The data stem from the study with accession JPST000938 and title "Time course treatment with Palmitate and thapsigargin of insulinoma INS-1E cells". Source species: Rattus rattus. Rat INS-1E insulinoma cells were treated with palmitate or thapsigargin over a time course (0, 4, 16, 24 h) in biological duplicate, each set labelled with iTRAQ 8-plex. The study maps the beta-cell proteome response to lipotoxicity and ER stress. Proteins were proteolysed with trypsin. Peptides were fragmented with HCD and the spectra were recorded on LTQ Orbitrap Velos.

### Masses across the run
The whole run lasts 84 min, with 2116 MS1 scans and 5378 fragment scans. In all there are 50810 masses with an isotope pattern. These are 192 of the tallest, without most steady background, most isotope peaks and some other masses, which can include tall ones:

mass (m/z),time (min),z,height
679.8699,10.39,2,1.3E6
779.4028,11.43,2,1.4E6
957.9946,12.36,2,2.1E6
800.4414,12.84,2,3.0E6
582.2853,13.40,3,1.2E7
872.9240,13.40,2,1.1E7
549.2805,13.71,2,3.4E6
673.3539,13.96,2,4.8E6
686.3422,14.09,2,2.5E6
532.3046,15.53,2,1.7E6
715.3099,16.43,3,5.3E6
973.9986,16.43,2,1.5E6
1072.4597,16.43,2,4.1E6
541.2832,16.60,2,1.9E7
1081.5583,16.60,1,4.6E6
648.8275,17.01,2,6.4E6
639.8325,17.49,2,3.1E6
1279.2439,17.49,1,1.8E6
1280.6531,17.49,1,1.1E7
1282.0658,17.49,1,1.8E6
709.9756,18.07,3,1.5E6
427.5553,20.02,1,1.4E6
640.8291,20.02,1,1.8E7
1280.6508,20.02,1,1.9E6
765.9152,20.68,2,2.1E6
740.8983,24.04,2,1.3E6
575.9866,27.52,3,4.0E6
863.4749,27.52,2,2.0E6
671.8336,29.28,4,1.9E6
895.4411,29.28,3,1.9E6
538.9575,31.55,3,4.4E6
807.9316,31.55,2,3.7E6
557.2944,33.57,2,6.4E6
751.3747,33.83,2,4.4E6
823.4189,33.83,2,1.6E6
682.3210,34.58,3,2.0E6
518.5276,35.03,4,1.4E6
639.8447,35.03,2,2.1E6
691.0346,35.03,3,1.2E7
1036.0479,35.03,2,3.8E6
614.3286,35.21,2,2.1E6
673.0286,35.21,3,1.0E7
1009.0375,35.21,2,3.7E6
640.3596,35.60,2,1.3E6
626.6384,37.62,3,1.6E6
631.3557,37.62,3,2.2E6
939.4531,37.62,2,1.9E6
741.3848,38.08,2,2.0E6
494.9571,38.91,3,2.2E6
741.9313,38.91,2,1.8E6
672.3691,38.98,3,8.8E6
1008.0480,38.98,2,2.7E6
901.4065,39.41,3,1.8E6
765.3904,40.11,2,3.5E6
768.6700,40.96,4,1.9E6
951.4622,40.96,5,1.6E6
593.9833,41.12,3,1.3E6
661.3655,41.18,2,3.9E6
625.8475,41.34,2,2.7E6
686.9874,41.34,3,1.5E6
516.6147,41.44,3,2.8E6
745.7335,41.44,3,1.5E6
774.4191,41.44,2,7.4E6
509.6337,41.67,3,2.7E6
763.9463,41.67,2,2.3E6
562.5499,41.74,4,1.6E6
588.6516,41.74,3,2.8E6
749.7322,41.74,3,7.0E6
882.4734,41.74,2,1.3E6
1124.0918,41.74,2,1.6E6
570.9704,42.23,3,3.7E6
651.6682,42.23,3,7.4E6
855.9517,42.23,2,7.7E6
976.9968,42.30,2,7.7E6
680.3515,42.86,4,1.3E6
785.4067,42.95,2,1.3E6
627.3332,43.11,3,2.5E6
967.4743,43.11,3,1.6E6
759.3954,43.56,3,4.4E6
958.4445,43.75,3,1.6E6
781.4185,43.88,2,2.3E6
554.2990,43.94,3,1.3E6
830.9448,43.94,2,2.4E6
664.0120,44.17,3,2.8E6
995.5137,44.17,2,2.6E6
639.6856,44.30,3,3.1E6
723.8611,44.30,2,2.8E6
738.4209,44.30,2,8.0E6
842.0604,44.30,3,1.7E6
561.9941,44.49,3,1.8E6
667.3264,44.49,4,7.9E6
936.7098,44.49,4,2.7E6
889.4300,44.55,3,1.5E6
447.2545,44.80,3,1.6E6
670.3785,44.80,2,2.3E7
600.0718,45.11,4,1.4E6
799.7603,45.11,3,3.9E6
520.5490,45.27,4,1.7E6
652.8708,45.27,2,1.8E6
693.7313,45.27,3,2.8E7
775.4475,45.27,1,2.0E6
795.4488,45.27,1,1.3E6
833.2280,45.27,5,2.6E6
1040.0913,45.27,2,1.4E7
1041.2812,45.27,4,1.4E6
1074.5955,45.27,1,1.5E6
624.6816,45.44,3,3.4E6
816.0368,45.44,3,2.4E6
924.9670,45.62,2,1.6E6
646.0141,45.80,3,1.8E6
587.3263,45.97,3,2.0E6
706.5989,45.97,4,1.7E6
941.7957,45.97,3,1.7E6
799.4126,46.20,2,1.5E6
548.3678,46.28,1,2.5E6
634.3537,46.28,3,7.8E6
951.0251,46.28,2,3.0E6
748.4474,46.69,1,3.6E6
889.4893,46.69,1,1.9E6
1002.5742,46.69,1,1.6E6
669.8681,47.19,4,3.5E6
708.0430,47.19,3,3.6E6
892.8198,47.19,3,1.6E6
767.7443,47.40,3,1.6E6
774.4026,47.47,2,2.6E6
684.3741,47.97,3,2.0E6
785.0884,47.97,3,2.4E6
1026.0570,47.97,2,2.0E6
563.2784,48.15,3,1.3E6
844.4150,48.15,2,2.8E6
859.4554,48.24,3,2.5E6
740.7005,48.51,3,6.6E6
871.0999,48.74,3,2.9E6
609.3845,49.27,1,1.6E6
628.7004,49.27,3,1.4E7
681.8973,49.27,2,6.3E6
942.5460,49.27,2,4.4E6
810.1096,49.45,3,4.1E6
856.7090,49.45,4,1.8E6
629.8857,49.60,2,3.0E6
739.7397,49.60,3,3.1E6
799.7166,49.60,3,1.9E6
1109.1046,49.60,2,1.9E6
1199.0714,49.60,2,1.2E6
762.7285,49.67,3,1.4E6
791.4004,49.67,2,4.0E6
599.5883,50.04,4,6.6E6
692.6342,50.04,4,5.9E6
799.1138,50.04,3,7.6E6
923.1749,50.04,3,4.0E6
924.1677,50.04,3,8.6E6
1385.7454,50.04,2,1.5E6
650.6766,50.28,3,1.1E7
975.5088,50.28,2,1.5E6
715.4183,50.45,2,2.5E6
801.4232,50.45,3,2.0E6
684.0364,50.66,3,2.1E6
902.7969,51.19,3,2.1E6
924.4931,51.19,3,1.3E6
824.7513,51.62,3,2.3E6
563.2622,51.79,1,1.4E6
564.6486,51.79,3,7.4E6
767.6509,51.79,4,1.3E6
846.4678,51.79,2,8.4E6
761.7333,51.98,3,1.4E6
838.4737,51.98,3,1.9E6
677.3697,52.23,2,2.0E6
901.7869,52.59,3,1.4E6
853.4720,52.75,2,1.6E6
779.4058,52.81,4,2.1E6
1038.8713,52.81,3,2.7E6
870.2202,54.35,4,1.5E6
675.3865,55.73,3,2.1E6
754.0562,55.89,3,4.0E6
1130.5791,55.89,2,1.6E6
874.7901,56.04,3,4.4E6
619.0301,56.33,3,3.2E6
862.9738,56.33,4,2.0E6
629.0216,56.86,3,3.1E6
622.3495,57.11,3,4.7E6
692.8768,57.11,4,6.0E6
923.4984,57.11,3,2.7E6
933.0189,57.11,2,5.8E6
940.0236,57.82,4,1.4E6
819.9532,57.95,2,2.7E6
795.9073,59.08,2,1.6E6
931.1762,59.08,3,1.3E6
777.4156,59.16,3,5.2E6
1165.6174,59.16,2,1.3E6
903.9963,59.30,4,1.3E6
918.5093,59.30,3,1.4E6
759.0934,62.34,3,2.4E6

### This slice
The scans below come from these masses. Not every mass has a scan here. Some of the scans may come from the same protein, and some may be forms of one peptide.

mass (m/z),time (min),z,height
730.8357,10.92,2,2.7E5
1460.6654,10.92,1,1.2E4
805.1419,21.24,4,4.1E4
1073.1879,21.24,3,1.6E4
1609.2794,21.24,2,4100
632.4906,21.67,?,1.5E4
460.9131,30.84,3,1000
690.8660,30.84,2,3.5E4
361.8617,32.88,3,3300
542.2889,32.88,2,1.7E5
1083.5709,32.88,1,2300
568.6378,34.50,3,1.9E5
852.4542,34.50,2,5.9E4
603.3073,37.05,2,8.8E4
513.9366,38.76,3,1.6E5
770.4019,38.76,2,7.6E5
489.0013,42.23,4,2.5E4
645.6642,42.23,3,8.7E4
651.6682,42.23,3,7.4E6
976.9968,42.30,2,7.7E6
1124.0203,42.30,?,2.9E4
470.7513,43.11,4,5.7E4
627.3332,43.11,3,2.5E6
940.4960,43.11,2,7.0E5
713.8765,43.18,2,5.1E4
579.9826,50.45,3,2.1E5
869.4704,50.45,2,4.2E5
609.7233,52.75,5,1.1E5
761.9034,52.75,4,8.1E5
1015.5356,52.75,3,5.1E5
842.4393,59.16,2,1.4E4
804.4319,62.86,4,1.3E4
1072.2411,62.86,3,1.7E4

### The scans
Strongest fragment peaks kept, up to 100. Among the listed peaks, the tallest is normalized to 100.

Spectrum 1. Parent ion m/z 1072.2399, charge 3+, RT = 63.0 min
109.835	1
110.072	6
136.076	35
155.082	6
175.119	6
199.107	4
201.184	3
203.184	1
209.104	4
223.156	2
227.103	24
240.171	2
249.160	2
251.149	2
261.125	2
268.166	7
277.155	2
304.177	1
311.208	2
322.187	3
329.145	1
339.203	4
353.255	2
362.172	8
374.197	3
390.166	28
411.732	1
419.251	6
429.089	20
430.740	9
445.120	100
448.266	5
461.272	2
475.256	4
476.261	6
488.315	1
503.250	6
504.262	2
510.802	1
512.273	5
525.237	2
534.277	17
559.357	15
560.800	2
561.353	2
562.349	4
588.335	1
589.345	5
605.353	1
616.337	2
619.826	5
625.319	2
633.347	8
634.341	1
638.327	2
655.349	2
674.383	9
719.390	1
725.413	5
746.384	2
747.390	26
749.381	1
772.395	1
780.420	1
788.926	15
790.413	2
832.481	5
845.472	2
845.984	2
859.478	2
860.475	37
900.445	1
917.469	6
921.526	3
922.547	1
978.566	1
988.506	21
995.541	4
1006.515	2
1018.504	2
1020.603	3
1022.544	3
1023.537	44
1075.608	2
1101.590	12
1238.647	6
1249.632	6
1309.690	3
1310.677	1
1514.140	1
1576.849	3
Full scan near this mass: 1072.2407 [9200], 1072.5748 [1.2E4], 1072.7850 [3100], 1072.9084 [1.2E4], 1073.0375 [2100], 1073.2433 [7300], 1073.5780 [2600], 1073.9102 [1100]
Proposed peptides:
1. (itraq8)-NDVNIYPEYILPGIAHLAQDDATIVR [almost certain, 99%]
Peak assignments: 175.12 y1, 488.32 y4, 559.36 y5, 674.38 y6, 917.47 y8, 988.51 y9, 1101.59 y10, 1238.65 y11, 619.83 y11++, 1309.69 y12, 655.35 y12++, 1576.85 y15, 788.93 y15++, 845.47 y16++, 419.25 b1, 534.28 b2, 633.35 b3, 747.39 b4, 860.48 b5, 1023.54 b6, 1249.63 b8, 772.40 y7-NH3, 900.45 y8-NH3, 780.42 y15-NH3++, 616.34 b3-NH3, 1006.52 b6-NH3, 605.35 a3, 719.39 a4, 832.48 a5, 995.54 a6, 155.08 internal PG, 199.11 internal PE-CO, 209.10 internal AH, 223.16 internal HL-CO, 227.10 internal PE, 249.16 internal IY-CO, 251.15 internal HL, 261.13 internal YP, 268.17 internal LPG, 277.16 internal IY, 322.19 internal IAH, 329.15 internal DVN, 339.20 internal PGIA, 390.17 internal YPE, 476.26 internal PGIAH, 503.25 internal IYPE, 589.35 internal PGIAHL, 110.07 imm H, 136.08 imm Y, 504.26 internal IYPE isotope, 634.34 b3 isotope, 845.98 y16++ isotope, 1310.68 y12 isotope

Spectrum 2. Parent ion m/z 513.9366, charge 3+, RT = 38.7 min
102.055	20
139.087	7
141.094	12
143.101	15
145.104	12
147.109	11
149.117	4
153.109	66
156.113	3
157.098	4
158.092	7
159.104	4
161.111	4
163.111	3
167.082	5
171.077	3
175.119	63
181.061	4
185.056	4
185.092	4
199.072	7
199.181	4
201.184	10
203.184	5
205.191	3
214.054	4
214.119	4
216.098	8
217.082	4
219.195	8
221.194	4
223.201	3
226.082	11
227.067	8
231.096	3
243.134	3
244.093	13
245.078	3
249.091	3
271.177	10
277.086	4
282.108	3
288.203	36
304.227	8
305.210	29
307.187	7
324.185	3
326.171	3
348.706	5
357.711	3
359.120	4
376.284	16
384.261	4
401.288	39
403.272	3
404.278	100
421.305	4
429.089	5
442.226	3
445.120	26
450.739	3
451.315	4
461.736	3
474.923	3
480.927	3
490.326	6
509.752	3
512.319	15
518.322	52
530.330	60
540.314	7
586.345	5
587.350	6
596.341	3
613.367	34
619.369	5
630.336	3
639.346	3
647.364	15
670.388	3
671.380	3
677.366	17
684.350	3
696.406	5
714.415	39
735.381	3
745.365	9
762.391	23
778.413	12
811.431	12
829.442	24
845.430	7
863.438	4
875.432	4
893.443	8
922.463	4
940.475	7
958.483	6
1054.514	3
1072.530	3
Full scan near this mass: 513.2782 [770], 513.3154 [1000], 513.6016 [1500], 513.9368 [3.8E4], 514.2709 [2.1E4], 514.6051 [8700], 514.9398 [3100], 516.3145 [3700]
Proposed peptides:
1. (itraq8)-VNEDTM(ox)ELIR [almost certain, 99%]
Peak assignments: 175.12 y1, 288.20 y2, 401.29 y3, 530.33 y4, 677.37 y5, 778.41 y6, 893.44 y7, 404.28 b1, 518.32 b2, 647.36 b3, 762.39 b4, 863.44 b5, 158.09 y1-NH3, 271.18 y2-NH3, 384.26 y3-NH3, 512.32 y4-H2O, 613.37 y5-CH4SO, 714.42 y6-CH4SO, 829.44 y7-CH4SO, 875.43 y7-H2O, 958.48 y8-CH4SO, 1072.53 y9-CH4SO, 630.34 b3-NH3, 745.37 b4-NH3, 845.43 b5-H2O, 376.28 a1, 490.33 a2, 619.37 a3, 199.07 internal DT-H2O, 216.10 internal NE-CO, 217.08 internal DT, 226.08 internal NE-H2O, 227.07 internal ED-H2O, 243.13 internal EL, 244.09 internal NE, 245.08 internal ED, 249.09 internal TM(ox), 277.09 internal M(ox)E, 359.12 internal NED, 102.06 imm E, 305.21 whole tag

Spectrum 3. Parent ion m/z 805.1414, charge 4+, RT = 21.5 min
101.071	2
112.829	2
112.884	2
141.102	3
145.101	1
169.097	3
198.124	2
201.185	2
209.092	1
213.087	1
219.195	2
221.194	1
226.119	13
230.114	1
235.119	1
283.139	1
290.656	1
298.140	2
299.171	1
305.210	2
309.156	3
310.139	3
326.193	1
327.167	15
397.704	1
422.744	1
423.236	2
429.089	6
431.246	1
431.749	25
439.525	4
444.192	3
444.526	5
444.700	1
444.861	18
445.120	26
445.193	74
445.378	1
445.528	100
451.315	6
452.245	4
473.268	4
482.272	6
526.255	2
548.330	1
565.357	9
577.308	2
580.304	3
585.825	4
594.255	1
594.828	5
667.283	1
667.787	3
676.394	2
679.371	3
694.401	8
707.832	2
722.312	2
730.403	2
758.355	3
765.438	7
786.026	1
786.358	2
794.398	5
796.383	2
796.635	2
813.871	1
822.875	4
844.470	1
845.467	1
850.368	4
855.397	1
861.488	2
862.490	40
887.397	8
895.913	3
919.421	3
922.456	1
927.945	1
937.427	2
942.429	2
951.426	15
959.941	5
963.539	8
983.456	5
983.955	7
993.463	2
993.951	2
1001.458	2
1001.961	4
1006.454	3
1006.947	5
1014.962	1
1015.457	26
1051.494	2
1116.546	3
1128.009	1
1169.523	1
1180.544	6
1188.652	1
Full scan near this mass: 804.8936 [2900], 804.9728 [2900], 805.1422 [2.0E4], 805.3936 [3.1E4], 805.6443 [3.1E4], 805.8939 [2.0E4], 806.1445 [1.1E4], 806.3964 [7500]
Proposed peptides:
1. (itraq8)-M(ox)QVDQEEPHTEEQQPQTPAENK(itraq8) [almost certain, 99%]
Peak assignments: 451.32 y1, 565.36 y2, 694.40 y3, 765.44 y4, 862.49 y5, 431.75 y5++, 963.54 y6, 482.27 y6++, 1188.65 y8, 594.83 y8++, 452.25 b1, 580.30 b2, 679.37 b3, 794.40 b4, 922.46 b5, 1051.49 b6, 1180.54 b7, 707.83 b9++, 758.36 b10++, 822.88 b11++, 887.40 b12++, 951.43 b13++, 1015.46 b14++, 1128.01 b16++, 548.33 y2-NH3, 676.39 y3-H2O, 845.47 y5-NH3, 422.74 y5-H2O++, 423.24 y5-NH3++, 473.27 y6-H2O++, 585.83 y8-H2O++, 730.40 b4-CH4SO, 1116.55 b7-CH4SO, 813.87 b11-H2O++, 942.43 b13-H2O++, 1006.45 b14-H2O++, 1006.95 b14-NH3++, 1169.52 b17-H2O++, 298.14 internal PAE, 309.16 internal PQT-H2O, 327.17 internal PQT, 594.26 internal PHTEE, 722.31 internal PHTEEQ, 101.07 imm Q, 305.21 whole tag

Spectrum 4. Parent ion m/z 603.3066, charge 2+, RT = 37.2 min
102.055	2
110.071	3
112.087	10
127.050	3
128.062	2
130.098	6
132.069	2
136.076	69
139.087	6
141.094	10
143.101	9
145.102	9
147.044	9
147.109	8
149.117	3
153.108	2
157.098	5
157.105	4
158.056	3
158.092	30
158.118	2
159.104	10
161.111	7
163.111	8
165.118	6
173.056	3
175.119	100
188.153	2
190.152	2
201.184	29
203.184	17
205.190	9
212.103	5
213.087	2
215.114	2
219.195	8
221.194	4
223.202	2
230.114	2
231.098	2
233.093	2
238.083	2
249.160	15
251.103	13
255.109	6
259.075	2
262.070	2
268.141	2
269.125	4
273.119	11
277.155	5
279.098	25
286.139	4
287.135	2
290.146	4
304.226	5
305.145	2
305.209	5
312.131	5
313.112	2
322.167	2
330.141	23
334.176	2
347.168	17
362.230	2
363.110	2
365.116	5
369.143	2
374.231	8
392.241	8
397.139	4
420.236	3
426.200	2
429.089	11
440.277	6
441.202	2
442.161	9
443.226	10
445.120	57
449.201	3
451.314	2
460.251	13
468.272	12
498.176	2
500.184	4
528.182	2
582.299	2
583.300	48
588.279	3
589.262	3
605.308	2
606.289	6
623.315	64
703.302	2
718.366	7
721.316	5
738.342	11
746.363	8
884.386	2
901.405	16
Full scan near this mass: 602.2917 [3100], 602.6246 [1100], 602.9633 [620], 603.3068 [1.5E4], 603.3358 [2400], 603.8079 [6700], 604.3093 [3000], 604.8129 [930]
Proposed peptides:
1. (itraq8)-YDYLGDR [almost certain, 99%]
Peak assignments: 175.12 y1, 290.15 y2, 347.17 y3, 460.25 y4, 623.32 y5, 738.34 y6, 468.27 b1, 583.30 b2, 746.36 b3, 157.11 y1-H2O, 158.09 y1-NH3, 273.12 y2-NH3, 330.14 y3-NH3, 443.23 y4-NH3, 605.31 y5-H2O, 606.29 y5-NH3, 721.32 y6-NH3, 440.28 a1, 718.37 a3, 173.06 internal GD, 249.16 internal YL-CO, 251.10 internal DY-CO, 277.16 internal YL, 279.10 internal DY, 286.14 internal LGD, 334.18 internal YLG, 449.20 internal DYLG, 112.09 imm R-NH3, 136.08 imm Y, 305.21 whole tag

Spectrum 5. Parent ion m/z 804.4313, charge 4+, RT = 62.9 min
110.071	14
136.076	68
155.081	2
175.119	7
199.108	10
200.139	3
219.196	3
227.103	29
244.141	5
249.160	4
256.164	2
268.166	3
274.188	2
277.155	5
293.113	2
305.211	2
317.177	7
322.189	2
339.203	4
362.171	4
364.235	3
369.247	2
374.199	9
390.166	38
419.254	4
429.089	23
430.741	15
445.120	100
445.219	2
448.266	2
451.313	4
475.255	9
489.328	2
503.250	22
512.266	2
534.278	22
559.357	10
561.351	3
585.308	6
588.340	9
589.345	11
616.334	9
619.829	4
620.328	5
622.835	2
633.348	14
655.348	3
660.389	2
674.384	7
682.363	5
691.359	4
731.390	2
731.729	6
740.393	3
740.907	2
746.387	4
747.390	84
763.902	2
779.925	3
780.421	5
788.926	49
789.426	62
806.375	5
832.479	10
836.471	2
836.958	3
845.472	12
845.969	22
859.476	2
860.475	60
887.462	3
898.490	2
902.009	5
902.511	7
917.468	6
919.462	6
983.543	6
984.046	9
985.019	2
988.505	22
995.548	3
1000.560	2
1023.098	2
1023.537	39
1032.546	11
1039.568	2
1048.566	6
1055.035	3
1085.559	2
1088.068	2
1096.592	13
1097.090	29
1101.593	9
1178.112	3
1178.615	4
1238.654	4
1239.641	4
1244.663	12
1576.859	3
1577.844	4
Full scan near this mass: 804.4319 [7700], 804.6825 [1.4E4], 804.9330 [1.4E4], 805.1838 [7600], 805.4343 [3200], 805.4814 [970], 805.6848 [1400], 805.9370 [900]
The same neutral mass as scan 1, in a different charge state and at about the same time. Shared peaks include that scan's y9, y10, y11, y11++, y12++, y15, y15++ and y16++.
Proposed peptides:
1. (itraq8)-NDVNIYPEYILPGIAHLAQDDATIVR [almost certain, 99%]
Peak assignments: 175.12 y1, 274.19 y2, 559.36 y5, 674.38 y6, 789.43 y7, 917.47 y8, 988.51 y9, 1101.59 y10, 1238.65 y11, 619.83 y11++, 655.35 y12++, 740.39 y14++, 1576.86 y15, 788.93 y15++, 845.47 y16++, 902.01 y17++, 983.54 y18++, 1096.59 y20++, 731.39 y20+++, 1178.11 y21++, 419.25 b1, 534.28 b2, 633.35 b3, 747.39 b4, 860.48 b5, 1023.54 b6, 779.93 y15-H2O++, 780.42 y15-NH3++, 836.47 y16-H2O++, 836.96 y16-NH3++, 1039.57 y19-NH3++, 1088.07 y20-NH3++, 616.33 b3-NH3, 1048.57 b16-H2O++, 832.48 a5, 995.55 a6, 155.08 internal PG, 199.11 internal PE-CO, 227.10 internal PE, 249.16 internal IY-CO, 268.17 internal LPG, 277.16 internal IY, 293.11 internal EY, 322.19 internal IAH, 339.20 internal PGIA, 390.17 internal YPE, 503.25 internal IYPE, 589.35 internal PGIAHL, 110.07 imm H, 136.08 imm Y, 305.21 whole tag, 620.33 y11++ isotope, 740.91 y14++ isotope, 845.97 y16++ isotope, 902.51 y17++ isotope, 984.05 y18++ isotope, 1097.09 y20++ isotope, 1178.62 y21++ isotope, 1239.64 y11 isotope, 1577.84 y15 isotope

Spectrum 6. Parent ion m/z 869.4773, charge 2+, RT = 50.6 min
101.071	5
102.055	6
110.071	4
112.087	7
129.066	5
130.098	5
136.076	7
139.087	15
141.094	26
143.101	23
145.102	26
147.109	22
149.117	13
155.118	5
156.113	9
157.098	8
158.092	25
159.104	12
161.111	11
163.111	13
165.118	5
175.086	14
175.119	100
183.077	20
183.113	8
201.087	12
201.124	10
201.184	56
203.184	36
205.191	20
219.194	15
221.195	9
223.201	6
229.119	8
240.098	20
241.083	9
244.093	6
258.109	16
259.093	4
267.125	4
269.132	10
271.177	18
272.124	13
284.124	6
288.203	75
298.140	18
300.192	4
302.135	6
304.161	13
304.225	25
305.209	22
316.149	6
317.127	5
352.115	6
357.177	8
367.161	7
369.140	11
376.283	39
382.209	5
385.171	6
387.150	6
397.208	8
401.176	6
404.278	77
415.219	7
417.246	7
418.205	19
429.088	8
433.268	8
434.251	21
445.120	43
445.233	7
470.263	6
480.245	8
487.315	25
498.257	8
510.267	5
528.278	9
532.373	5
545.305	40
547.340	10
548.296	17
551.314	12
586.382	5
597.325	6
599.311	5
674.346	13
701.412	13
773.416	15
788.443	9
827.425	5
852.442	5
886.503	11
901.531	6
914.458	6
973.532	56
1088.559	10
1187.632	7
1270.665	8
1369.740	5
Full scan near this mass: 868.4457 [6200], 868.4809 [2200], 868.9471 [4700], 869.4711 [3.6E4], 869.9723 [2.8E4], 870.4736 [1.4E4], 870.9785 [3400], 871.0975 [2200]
Proposed peptides:
1. (itraq8)-VM(ox)VDSLVEQEIR [highly likely, 90%]
Peak assignments: 175.12 y1, 288.20 y2, 417.25 y3, 545.31 y4, 674.35 y5, 773.42 y6, 886.50 y7, 973.53 y8, 1088.56 y9, 1187.63 y10, 404.28 b1, 551.31 b2, 852.44 b5, 158.09 y1-NH3, 271.18 y2-NH3, 528.28 y4-NH3, 1270.67 y11-CH4SO, 487.32 b2-CH4SO, 586.38 b3-CH4SO, 701.41 b4-CH4SO, 788.44 b5-CH4SO, 901.53 b6-CH4SO, 376.28 a1, 284.12 internal VDS-H2O, 298.14 internal DSL-H2O, 300.19 internal SLV, 302.14 internal VDS, 316.15 internal DSL, 357.18 internal VEQ, 369.14 internal EQE-H2O, 387.15 internal EQE, 415.22 internal VDSL, 470.26 internal LVEQ, 101.07 imm Q, 102.06 imm E, 112.09 imm R-NH3, 305.21 whole tag

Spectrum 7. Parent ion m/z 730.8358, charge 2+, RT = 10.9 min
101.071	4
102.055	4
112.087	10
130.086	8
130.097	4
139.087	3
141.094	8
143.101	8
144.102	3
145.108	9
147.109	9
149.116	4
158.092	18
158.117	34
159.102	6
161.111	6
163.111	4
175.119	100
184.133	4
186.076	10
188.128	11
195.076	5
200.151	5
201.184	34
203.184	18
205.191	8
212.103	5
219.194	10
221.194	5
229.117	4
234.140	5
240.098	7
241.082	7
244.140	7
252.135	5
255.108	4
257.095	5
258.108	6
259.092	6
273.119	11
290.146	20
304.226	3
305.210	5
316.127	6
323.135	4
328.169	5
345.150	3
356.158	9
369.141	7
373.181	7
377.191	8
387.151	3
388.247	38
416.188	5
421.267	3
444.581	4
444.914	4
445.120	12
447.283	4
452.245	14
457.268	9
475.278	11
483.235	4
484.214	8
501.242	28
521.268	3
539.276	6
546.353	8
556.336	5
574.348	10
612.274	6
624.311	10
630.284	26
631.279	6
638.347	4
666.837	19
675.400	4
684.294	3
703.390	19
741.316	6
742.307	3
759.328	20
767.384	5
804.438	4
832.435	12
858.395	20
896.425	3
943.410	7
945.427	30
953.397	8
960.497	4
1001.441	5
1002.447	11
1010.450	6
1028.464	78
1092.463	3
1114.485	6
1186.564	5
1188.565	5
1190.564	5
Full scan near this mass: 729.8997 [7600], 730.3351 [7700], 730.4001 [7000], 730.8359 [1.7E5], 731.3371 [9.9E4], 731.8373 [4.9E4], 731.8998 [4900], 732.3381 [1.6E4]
Proposed peptides:
1. (itraq8)-M(ox)SVEEQM(ox)DR [almost certain, 99%]
Peak assignments: 175.12 y1, 290.15 y2, 452.25 b1, 539.28 b2, 638.35 b3, 767.38 b4, 896.43 b5, 158.09 y1-NH3, 273.12 y2-NH3, 373.18 y3-CH4SO, 501.24 y4-CH4SO, 630.28 y5-CH4SO, 759.33 y6-CH4SO, 858.40 y7-CH4SO, 945.43 y8-CH4SO, 475.28 b2-CH4SO, 521.27 b2-H2O, 574.35 b3-CH4SO, 703.39 b4-CH4SO, 832.44 b5-CH4SO, 960.50 b6-CH4SO, 101.07 imm Q, 102.06 imm E, 112.09 imm R-NH3, 305.21 whole tag, 631.28 y5-CH4SO isotope

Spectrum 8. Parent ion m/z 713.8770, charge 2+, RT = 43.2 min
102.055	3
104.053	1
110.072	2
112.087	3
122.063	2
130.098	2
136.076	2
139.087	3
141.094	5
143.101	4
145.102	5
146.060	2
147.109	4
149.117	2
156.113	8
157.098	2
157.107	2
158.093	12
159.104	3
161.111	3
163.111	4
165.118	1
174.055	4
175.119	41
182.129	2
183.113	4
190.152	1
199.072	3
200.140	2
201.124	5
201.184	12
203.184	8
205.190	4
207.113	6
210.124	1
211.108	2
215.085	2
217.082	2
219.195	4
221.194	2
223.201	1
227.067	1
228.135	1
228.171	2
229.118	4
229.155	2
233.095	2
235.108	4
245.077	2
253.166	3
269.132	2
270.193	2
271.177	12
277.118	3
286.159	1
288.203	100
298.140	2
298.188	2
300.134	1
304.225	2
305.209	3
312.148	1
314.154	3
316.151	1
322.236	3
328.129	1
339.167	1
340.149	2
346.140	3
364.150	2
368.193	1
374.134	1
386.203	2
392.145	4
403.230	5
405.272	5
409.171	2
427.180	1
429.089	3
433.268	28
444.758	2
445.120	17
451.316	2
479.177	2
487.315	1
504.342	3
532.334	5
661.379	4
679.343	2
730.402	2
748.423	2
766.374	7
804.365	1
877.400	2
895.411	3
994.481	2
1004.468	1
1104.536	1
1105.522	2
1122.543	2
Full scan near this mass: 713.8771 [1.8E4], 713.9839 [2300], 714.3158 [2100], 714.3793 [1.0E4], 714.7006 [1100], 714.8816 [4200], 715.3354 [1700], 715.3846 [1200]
Proposed peptides:
1. (itraq8)-QVESFEDLR [almost certain, 99%]
Peak assignments: 175.12 y1, 288.20 y2, 403.23 y3, 679.34 y5, 766.37 y6, 895.41 y7, 994.48 y8, 433.27 b1, 532.33 b2, 661.38 b3, 748.42 b4, 157.11 y1-H2O, 158.09 y1-NH3, 270.19 y2-H2O, 271.18 y2-NH3, 386.20 y3-NH3, 877.40 y7-H2O, 730.40 b4-H2O, 1122.54 b7-NH3, 405.27 a1, 504.34 a2, 199.07 internal ES-H2O, 201.12 internal VE-CO, 207.11 internal SF-CO, 211.11 internal VE-H2O, 217.08 internal ES, 227.07 internal ED-H2O, 229.12 internal VE, 235.11 internal SF, 245.08 internal ED, 277.12 internal FE, 298.14 internal VES-H2O, 316.15 internal VES, 346.14 internal ESF-H2O, 364.15 internal ESF, 374.13 internal FED-H2O, 392.15 internal FED, 479.18 internal SFED, 102.06 imm E, 112.09 imm R-NH3, 305.21 whole tag

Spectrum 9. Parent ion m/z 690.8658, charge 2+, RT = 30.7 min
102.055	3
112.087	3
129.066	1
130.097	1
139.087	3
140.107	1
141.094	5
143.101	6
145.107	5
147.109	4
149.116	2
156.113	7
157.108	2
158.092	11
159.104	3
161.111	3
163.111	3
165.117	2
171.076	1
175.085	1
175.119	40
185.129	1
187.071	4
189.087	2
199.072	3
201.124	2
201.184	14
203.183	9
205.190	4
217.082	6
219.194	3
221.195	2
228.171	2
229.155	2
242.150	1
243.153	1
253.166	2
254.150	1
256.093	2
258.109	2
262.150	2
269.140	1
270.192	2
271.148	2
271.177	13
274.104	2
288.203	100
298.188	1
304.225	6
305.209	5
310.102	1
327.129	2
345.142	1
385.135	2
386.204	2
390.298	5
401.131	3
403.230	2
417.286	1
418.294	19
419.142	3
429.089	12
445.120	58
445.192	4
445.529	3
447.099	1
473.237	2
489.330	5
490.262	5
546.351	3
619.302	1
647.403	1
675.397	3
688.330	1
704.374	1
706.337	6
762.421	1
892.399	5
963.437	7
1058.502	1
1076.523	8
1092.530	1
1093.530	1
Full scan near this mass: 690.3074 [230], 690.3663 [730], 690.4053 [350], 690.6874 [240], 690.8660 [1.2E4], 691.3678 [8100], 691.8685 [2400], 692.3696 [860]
Proposed peptides:
1. (itraq8)-LAGESESN(deam)LR [almost certain, 99%]
Peak assignments: 175.12 y1, 288.20 y2, 403.23 y3, 490.26 y4, 619.30 y5, 706.34 y6, 892.40 y8, 963.44 y9, 418.29 b1, 489.33 b2, 546.35 b3, 675.40 b4, 762.42 b5, 1093.53 b8, 157.11 y1-H2O, 158.09 y1-NH3, 270.19 y2-H2O, 271.18 y2-NH3, 386.20 y3-NH3, 473.24 y4-NH3, 688.33 y6-H2O, 390.30 a1, 647.40 a4, 129.07 internal AG, 187.07 internal GE, 189.09 internal ES-CO, 199.07 internal ES-H2O, 217.08 internal ES, 256.09 internal GES-H2O, 258.11 internal AGE, 274.10 internal GES, 345.14 internal AGES, 419.14 internal SESN(deam), 445.19 internal ESN(deam)L, 102.06 imm E, 112.09 imm R-NH3, 305.21 whole tag

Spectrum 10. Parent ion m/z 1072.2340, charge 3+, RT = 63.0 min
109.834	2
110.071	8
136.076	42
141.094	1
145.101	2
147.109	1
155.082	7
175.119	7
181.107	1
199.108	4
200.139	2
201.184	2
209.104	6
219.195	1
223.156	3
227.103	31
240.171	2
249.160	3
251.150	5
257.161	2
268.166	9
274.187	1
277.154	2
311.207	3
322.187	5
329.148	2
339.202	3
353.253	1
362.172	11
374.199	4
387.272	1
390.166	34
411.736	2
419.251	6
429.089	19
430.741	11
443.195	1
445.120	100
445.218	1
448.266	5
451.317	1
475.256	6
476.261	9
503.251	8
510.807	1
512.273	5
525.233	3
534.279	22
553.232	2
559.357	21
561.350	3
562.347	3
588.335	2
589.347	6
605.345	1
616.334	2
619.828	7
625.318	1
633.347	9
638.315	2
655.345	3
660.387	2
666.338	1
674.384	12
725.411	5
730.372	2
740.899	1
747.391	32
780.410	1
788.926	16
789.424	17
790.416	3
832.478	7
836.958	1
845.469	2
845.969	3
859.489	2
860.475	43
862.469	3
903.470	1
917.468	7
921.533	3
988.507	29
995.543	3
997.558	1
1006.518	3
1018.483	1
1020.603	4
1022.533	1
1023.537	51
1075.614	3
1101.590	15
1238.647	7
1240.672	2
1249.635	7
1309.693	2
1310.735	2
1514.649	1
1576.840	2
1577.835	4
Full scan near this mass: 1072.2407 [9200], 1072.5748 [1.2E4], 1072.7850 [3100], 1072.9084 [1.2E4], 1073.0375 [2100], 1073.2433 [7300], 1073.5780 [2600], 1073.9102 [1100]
The same neutral mass as scan 5, at another charge and at about the same time. The peaks in common include that scan's y9, y10, y11, y11++, y12++, y15, y15++ and y16++.
Proposed peptides:
1. (itraq8)-NDVNIYPEYILPGIAHLAQDDATIVR [almost certain, 99%]
Peak assignments: 175.12 y1, 274.19 y2, 387.27 y3, 559.36 y5, 674.38 y6, 917.47 y8, 988.51 y9, 1101.59 y10, 1238.65 y11, 619.83 y11++, 1309.69 y12, 655.35 y12++, 1576.84 y15, 788.93 y15++, 845.47 y16++, 419.25 b1, 534.28 b2, 633.35 b3, 747.39 b4, 860.48 b5, 1023.54 b6, 1249.64 b8, 257.16 y2-NH3, 780.41 y15-NH3++, 836.96 y16-NH3++, 730.37 b4-NH3, 1006.52 b6-NH3, 832.48 a5, 995.54 a6, 155.08 internal PG, 181.11 internal AH-CO, 199.11 internal PE-CO, 209.10 internal AH, 223.16 internal HL-CO, 227.10 internal PE, 249.16 internal IY-CO, 251.15 internal HL, 268.17 internal LPG, 277.15 internal IY, 322.19 internal IAH, 329.15 internal DVN, 339.20 internal PGIA, 390.17 internal YPE, 476.26 internal PGIAH, 503.25 internal IYPE, 553.23 internal YPEY, 589.35 internal PGIAHL, 616.33 internal PEYIL, 110.07 imm H, 136.08 imm Y, 789.42 y15++ isotope, 845.97 y16++ isotope, 1577.84 y15 isotope

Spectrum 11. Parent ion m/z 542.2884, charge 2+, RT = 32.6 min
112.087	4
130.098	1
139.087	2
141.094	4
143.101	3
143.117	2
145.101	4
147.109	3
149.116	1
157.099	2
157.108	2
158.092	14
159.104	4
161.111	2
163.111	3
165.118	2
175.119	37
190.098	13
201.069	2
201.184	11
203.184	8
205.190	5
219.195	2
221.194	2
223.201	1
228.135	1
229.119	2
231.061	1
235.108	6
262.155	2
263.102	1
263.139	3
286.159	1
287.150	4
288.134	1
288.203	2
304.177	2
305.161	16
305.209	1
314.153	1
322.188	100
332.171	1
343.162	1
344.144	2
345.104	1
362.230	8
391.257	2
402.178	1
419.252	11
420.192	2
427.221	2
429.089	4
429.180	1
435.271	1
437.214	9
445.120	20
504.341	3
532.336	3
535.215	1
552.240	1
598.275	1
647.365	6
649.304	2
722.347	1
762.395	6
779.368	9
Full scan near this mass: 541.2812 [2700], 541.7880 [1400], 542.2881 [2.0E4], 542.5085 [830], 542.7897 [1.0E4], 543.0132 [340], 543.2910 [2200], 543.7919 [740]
Proposed peptides:
1. (itraq8)-GGLDDFR [almost certain, 99%]
Peak assignments: 175.12 y1, 322.19 y2, 437.21 y3, 552.24 y4, 722.35 y6, 362.23 b1, 419.25 b2, 532.34 b3, 647.37 b4, 762.40 b5, 157.11 y1-H2O, 158.09 y1-NH3, 304.18 y2-H2O, 305.16 y2-NH3, 420.19 y3-NH3, 535.22 y4-NH3, 391.26 a2, 504.34 a3, 229.12 internal LD, 231.06 internal DD, 235.11 internal DF-CO, 263.10 internal DF, 344.14 internal LDD, 112.09 imm R-NH3, 305.21 whole tag

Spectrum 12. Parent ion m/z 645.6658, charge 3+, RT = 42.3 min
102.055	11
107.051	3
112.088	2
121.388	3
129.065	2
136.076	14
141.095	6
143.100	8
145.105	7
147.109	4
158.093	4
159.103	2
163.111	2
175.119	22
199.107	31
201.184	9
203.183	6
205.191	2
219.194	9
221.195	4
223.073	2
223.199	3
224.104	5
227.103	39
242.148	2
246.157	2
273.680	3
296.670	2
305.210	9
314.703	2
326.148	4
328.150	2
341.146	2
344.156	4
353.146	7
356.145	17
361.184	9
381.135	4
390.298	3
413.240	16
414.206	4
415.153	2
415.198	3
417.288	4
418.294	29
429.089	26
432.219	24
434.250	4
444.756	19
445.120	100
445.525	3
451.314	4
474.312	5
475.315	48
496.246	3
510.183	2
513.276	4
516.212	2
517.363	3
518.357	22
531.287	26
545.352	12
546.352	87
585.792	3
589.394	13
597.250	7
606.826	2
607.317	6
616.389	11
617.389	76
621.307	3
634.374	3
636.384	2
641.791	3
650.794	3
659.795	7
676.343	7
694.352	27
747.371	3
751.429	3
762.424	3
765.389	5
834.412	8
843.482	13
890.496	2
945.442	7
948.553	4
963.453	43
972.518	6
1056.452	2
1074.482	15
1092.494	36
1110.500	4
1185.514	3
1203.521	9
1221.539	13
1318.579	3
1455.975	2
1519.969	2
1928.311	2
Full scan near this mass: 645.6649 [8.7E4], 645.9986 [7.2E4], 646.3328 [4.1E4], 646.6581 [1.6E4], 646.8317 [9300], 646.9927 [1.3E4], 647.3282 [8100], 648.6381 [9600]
Proposed peptides:
1. (itraq8)-LGAAPEEES(-h2o)AYVAGER [more likely than not, 80%]
2. (itraq8)-LGAAPEEE(-h2o)SAYVAGER [less likely, 10%]
Same sequence; the site is what is uncertain.
Peak assignments (top candidate): 175.12 y1, 361.18 y3, 432.22 y4, 531.29 y5, 694.35 y6, 765.39 y7, 834.41 y8, 963.45 y9, 1092.49 y10, 1221.54 y11, 1318.58 y12, 659.80 y12++, 418.29 b1, 475.32 b2, 546.35 b3, 617.39 b4, 843.48 b6, 972.52 b7, 158.09 y1-NH3, 344.16 y3-NH3, 414.21 y4-H2O, 415.20 y4-NH3, 513.28 y5-H2O, 676.34 y6-H2O, 747.37 y7-H2O, 945.44 y9-H2O, 1074.48 y10-H2O, 1203.52 y11-H2O, 650.79 y12-H2O++, 390.30 a1, 518.36 a3, 589.39 a4, 129.07 internal GA, 199.11 internal PE-CO, 227.10 internal PE, 356.15 internal PEE, 102.06 imm E, 112.09 imm R-NH3, 136.08 imm Y, 305.21 whole tag

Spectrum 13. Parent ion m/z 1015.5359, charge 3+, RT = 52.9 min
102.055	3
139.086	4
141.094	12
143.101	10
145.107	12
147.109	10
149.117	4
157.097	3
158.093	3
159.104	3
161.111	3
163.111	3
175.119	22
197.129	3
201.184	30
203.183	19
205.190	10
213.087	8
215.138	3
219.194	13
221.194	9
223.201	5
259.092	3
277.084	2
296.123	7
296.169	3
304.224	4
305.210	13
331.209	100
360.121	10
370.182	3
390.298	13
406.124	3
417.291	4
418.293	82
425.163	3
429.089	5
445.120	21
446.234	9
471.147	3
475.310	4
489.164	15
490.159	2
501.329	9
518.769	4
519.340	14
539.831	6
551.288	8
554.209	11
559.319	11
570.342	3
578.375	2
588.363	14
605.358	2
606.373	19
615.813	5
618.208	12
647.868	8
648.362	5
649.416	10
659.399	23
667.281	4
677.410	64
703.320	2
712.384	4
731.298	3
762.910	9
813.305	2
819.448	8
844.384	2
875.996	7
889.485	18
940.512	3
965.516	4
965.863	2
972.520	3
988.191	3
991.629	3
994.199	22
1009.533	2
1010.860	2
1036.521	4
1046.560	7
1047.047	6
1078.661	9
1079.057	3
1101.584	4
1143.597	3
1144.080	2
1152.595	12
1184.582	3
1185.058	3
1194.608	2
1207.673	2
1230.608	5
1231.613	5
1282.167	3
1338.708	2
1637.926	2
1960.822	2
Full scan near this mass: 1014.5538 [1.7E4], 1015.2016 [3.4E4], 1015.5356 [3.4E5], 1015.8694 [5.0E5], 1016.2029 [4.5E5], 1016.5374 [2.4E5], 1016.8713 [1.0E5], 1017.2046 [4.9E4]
Proposed peptides:
1. (itraq8)-ITSAPDM(ox)EEILTESESK(itraq8)LDGVR [almost certain, 99%]
Peak assignments: 175.12 y1, 331.21 y3, 446.23 y4, 559.32 y5, 991.63 y6, 1078.66 y7, 539.83 y7++, 1207.67 y8, 647.87 y9++, 712.38 y10++, 762.91 y11++, 1637.93 y12, 819.45 y12++, 876.00 y13++, 940.51 y14++, 1184.58 y18++, 418.29 b1, 519.34 b2, 606.37 b3, 677.41 b4, 889.49 b6, 1036.52 b7, 158.09 y1-NH3, 1152.60 y18-CH4SO++, 501.33 b2-H2O, 588.36 b3-H2O, 659.40 b4-H2O, 972.52 b7-CH4SO, 1230.61 b9-CH4SO, 390.30 a1, 578.38 a3, 649.42 a4, 994.20 precursor-CH4SO+++, 1009.53 precursor-H2O+++, 157.10 internal GV, 197.13 internal LT-H2O, 213.09 internal PD, 215.14 internal LT, 259.09 internal EE, 277.08 internal M(ox)E, 360.12 internal PDM(ox), 406.12 internal M(ox)EE, 489.16 internal PDM(ox)E, 618.21 internal PDM(ox)EE, 731.30 internal PDM(ox)EEI, 102.06 imm E, 305.21 whole tag, 490.16 internal PDM(ox)E isotope, 648.36 y9++ isotope, 1231.61 b9-CH4SO isotope

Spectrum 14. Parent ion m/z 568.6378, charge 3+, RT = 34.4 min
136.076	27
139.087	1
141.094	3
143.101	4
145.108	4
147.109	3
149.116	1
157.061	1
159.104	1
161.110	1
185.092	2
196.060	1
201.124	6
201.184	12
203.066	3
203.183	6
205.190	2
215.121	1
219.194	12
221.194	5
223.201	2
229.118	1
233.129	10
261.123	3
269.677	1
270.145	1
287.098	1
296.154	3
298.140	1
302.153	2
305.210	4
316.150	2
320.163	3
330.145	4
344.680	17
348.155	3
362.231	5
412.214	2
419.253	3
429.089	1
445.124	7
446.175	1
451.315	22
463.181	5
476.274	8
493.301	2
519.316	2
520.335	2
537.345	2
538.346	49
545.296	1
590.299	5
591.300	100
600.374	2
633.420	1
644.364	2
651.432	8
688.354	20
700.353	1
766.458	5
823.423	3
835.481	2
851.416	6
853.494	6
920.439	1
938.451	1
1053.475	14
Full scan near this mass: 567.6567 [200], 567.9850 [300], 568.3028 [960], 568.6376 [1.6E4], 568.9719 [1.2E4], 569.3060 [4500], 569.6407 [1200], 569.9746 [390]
Proposed peptides:
1. (itraq8)-GGGDPYSDLSK(itraq8) [almost certain, 99%]
Peak assignments: 451.32 y1, 538.35 y2, 269.68 y2++, 651.43 y3, 766.46 y4, 853.49 y5, 362.23 b1, 419.25 b2, 476.27 b3, 591.30 b4, 688.35 b5, 851.42 b6, 938.45 b7, 1053.48 b8, 520.34 y2-H2O, 633.42 y3-H2O, 835.48 y5-H2O, 920.44 b7-H2O, 823.42 a6, 201.12 internal LS, 203.07 internal SD, 229.12 internal DL, 233.13 internal PY-CO, 261.12 internal PY, 298.14 internal SDL-H2O, 316.15 internal SDL, 330.15 internal PYS-H2O, 348.16 internal PYS, 463.18 internal DPYS, 136.08 imm Y, 305.21 whole tag

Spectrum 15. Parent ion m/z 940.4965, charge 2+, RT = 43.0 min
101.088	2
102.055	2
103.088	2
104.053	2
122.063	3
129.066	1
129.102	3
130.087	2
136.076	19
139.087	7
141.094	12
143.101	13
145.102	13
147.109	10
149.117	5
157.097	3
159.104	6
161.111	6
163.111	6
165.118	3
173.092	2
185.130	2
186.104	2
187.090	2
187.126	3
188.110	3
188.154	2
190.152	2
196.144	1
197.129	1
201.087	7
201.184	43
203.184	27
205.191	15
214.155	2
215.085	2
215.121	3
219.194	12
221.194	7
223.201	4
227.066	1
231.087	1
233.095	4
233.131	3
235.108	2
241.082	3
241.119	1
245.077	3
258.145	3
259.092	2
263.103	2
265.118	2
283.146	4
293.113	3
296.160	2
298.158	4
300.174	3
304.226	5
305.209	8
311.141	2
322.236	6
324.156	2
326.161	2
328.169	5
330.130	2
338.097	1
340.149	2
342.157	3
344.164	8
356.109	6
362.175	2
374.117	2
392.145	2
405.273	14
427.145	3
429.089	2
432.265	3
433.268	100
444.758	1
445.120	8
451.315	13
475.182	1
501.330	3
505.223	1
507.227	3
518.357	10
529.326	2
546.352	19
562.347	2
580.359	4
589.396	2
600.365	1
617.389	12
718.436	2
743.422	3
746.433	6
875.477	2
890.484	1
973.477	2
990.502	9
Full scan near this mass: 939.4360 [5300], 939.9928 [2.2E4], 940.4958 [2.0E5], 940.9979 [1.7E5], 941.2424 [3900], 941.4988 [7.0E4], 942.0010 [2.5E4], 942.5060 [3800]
Proposed peptides:
1. (itraq8)-QIAEEDFYEK(itraq8) [almost certain, 99%]
Peak assignments: 451.32 y1, 580.36 y2, 743.42 y3, 890.48 y4, 433.27 b1, 546.35 b2, 617.39 b3, 746.43 b4, 875.48 b5, 990.50 b6, 562.35 y2-H2O, 529.33 b2-NH3, 600.37 b3-NH3, 973.48 b6-NH3, 405.27 a1, 518.36 a2, 589.40 a3, 718.44 a4, 330.13 internal AEE, 356.11 internal EED-H2O, 374.12 internal EED, 392.15 internal EDF, 102.06 imm E, 136.08 imm Y, 305.21 whole tag

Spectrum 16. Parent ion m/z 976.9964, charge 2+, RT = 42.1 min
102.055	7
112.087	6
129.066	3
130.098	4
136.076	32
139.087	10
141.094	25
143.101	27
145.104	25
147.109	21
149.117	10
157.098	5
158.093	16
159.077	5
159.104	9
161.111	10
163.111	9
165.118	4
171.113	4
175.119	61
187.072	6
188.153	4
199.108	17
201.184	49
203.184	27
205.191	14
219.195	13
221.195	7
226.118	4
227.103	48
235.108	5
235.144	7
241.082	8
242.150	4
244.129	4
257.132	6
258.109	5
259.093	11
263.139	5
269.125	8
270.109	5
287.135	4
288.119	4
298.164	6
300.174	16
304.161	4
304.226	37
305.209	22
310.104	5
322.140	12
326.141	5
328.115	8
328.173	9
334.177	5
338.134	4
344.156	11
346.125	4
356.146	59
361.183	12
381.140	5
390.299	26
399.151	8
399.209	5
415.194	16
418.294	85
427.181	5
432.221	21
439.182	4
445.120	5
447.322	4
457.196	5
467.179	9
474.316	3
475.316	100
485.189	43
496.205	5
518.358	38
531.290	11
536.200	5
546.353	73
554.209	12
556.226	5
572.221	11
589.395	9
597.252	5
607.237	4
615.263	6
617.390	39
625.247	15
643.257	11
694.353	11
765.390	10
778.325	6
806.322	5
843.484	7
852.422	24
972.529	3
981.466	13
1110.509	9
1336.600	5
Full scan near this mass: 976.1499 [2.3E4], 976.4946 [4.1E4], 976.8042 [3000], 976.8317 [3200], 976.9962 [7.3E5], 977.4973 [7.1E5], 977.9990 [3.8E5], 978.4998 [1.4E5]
Proposed peptides:
1. (itraq8)-LGAAPEEESAYVAGER [almost certain, 99%]
Peak assignments: 175.12 y1, 304.16 y2, 361.18 y3, 432.22 y4, 531.29 y5, 694.35 y6, 765.39 y7, 852.42 y8, 981.47 y9, 1110.51 y10, 1336.60 y12, 418.29 b1, 475.32 b2, 546.35 b3, 617.39 b4, 843.48 b6, 972.53 b7, 158.09 y1-NH3, 287.14 y2-NH3, 344.16 y3-NH3, 415.19 y4-NH3, 390.30 a1, 447.32 a2, 518.36 a3, 589.40 a4, 129.07 internal GA, 159.08 internal SA, 171.11 internal VA, 187.07 internal GE, 199.11 internal PE-CO, 227.10 internal PE, 235.11 internal AY, 235.14 internal YV-CO, 241.08 internal EE-H2O, 258.11 internal AGE, 259.09 internal EE, 263.14 internal YV, 270.11 internal ESA-H2O, 288.12 internal ESA, 322.14 internal SAY, 328.12 internal EES-H2O, 334.18 internal AYV, 338.13 internal PEE-H2O, 346.13 internal EES, 356.15 internal PEE, 427.18 internal APEE, 485.19 internal PEEE, 572.22 internal PEEES, 643.26 internal PEEESA, 102.06 imm E, 112.09 imm R-NH3, 136.08 imm Y, 305.21 whole tag

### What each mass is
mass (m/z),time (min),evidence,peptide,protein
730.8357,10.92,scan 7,(itraq8)-M(ox)SVEEQM(ox)DR,Plekha6
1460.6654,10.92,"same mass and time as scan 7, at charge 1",(itraq8)-M(ox)SVEEQM(ox)DR,Plekha6
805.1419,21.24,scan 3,(itraq8)-M(ox)QVDQEEPHTEEQQPQTPAENK(itraq8),Hspa4
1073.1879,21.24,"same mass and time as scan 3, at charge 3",(itraq8)-M(ox)QVDQEEPHTEEQQPQTPAENK(itraq8),Hspa4
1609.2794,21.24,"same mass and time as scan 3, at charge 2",(itraq8)-M(ox)QVDQEEPHTEEQQPQTPAENK(itraq8),Hspa4
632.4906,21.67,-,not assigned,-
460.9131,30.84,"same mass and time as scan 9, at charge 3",(itraq8)-LAGESESN(deam)LR,Vcp
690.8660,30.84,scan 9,(itraq8)-LAGESESN(deam)LR,Vcp
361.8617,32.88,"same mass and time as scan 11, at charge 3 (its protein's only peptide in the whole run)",(itraq8)-GGLDDFR,Cdc42bpg (rests on one peptide)
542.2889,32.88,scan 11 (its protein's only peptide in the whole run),(itraq8)-GGLDDFR,Cdc42bpg (rests on one peptide)
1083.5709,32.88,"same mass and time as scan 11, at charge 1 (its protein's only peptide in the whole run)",(itraq8)-GGLDDFR,Cdc42bpg (rests on one peptide)
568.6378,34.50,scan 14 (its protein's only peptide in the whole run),(itraq8)-GGGDPYSDLSK(itraq8),Cnnm3 (rests on one peptide)
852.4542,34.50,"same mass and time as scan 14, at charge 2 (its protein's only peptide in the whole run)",(itraq8)-GGGDPYSDLSK(itraq8),Cnnm3 (rests on one peptide)
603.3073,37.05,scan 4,(itraq8)-YDYLGDR,Plekha6
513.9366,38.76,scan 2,(itraq8)-VNEDTM(ox)ELIR,Slc27a4
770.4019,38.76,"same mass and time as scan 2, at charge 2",(itraq8)-VNEDTM(ox)ELIR,Slc27a4
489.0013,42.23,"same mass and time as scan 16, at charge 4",(itraq8)-LGAAPEEESAYVAGER,Nsfl1c
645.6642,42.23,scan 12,(itraq8)-LGAAPEEES(-h2o)AYVAGER (site uncertain),Nsfl1c
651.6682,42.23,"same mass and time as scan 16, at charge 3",(itraq8)-LGAAPEEESAYVAGER,Nsfl1c
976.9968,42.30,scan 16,(itraq8)-LGAAPEEESAYVAGER,Nsfl1c
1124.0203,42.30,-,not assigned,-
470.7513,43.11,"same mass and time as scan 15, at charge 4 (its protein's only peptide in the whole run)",(itraq8)-QIAEEDFYEK(itraq8),Mcm7 (rests on one peptide)
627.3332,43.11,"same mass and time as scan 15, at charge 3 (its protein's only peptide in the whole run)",(itraq8)-QIAEEDFYEK(itraq8),Mcm7 (rests on one peptide)
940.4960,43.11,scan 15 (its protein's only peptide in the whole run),(itraq8)-QIAEEDFYEK(itraq8),Mcm7 (rests on one peptide)
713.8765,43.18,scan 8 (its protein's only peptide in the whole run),(itraq8)-QVESFEDLR,Thoc2 (rests on one peptide)
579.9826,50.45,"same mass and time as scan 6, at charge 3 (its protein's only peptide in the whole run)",(itraq8)-VM(ox)VDSLVEQEIR,Nup107 (rests on one peptide)
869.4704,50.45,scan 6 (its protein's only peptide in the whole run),(itraq8)-VM(ox)VDSLVEQEIR,Nup107 (rests on one peptide)
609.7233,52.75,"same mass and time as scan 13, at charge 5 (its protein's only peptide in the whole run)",(itraq8)-ITSAPDM(ox)EEILTESESK(itraq8)LDGVR,Tsnax (rests on one peptide)
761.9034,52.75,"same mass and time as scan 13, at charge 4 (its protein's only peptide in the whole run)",(itraq8)-ITSAPDM(ox)EEILTESESK(itraq8)LDGVR,Tsnax (rests on one peptide)
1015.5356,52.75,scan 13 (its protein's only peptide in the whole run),(itraq8)-ITSAPDM(ox)EEILTESESK(itraq8)LDGVR,Tsnax (rests on one peptide)
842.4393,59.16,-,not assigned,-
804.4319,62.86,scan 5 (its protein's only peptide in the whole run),(itraq8)-NDVNIYPEYILPGIAHLAQDDATIVR,Pik3r4 (rests on one peptide)
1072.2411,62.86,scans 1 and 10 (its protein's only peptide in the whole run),(itraq8)-NDVNIYPEYILPGIAHLAQDDATIVR,Pik3r4 (rests on one peptide)

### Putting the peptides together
- Scans 4 and 7: 2 peptides of Pleckstrin homology domain containing A6 (Plekha6, A0A8I6AI30, Rattus norvegicus). These scans cover residues 507-513 and 942-950 of its 1171 residues.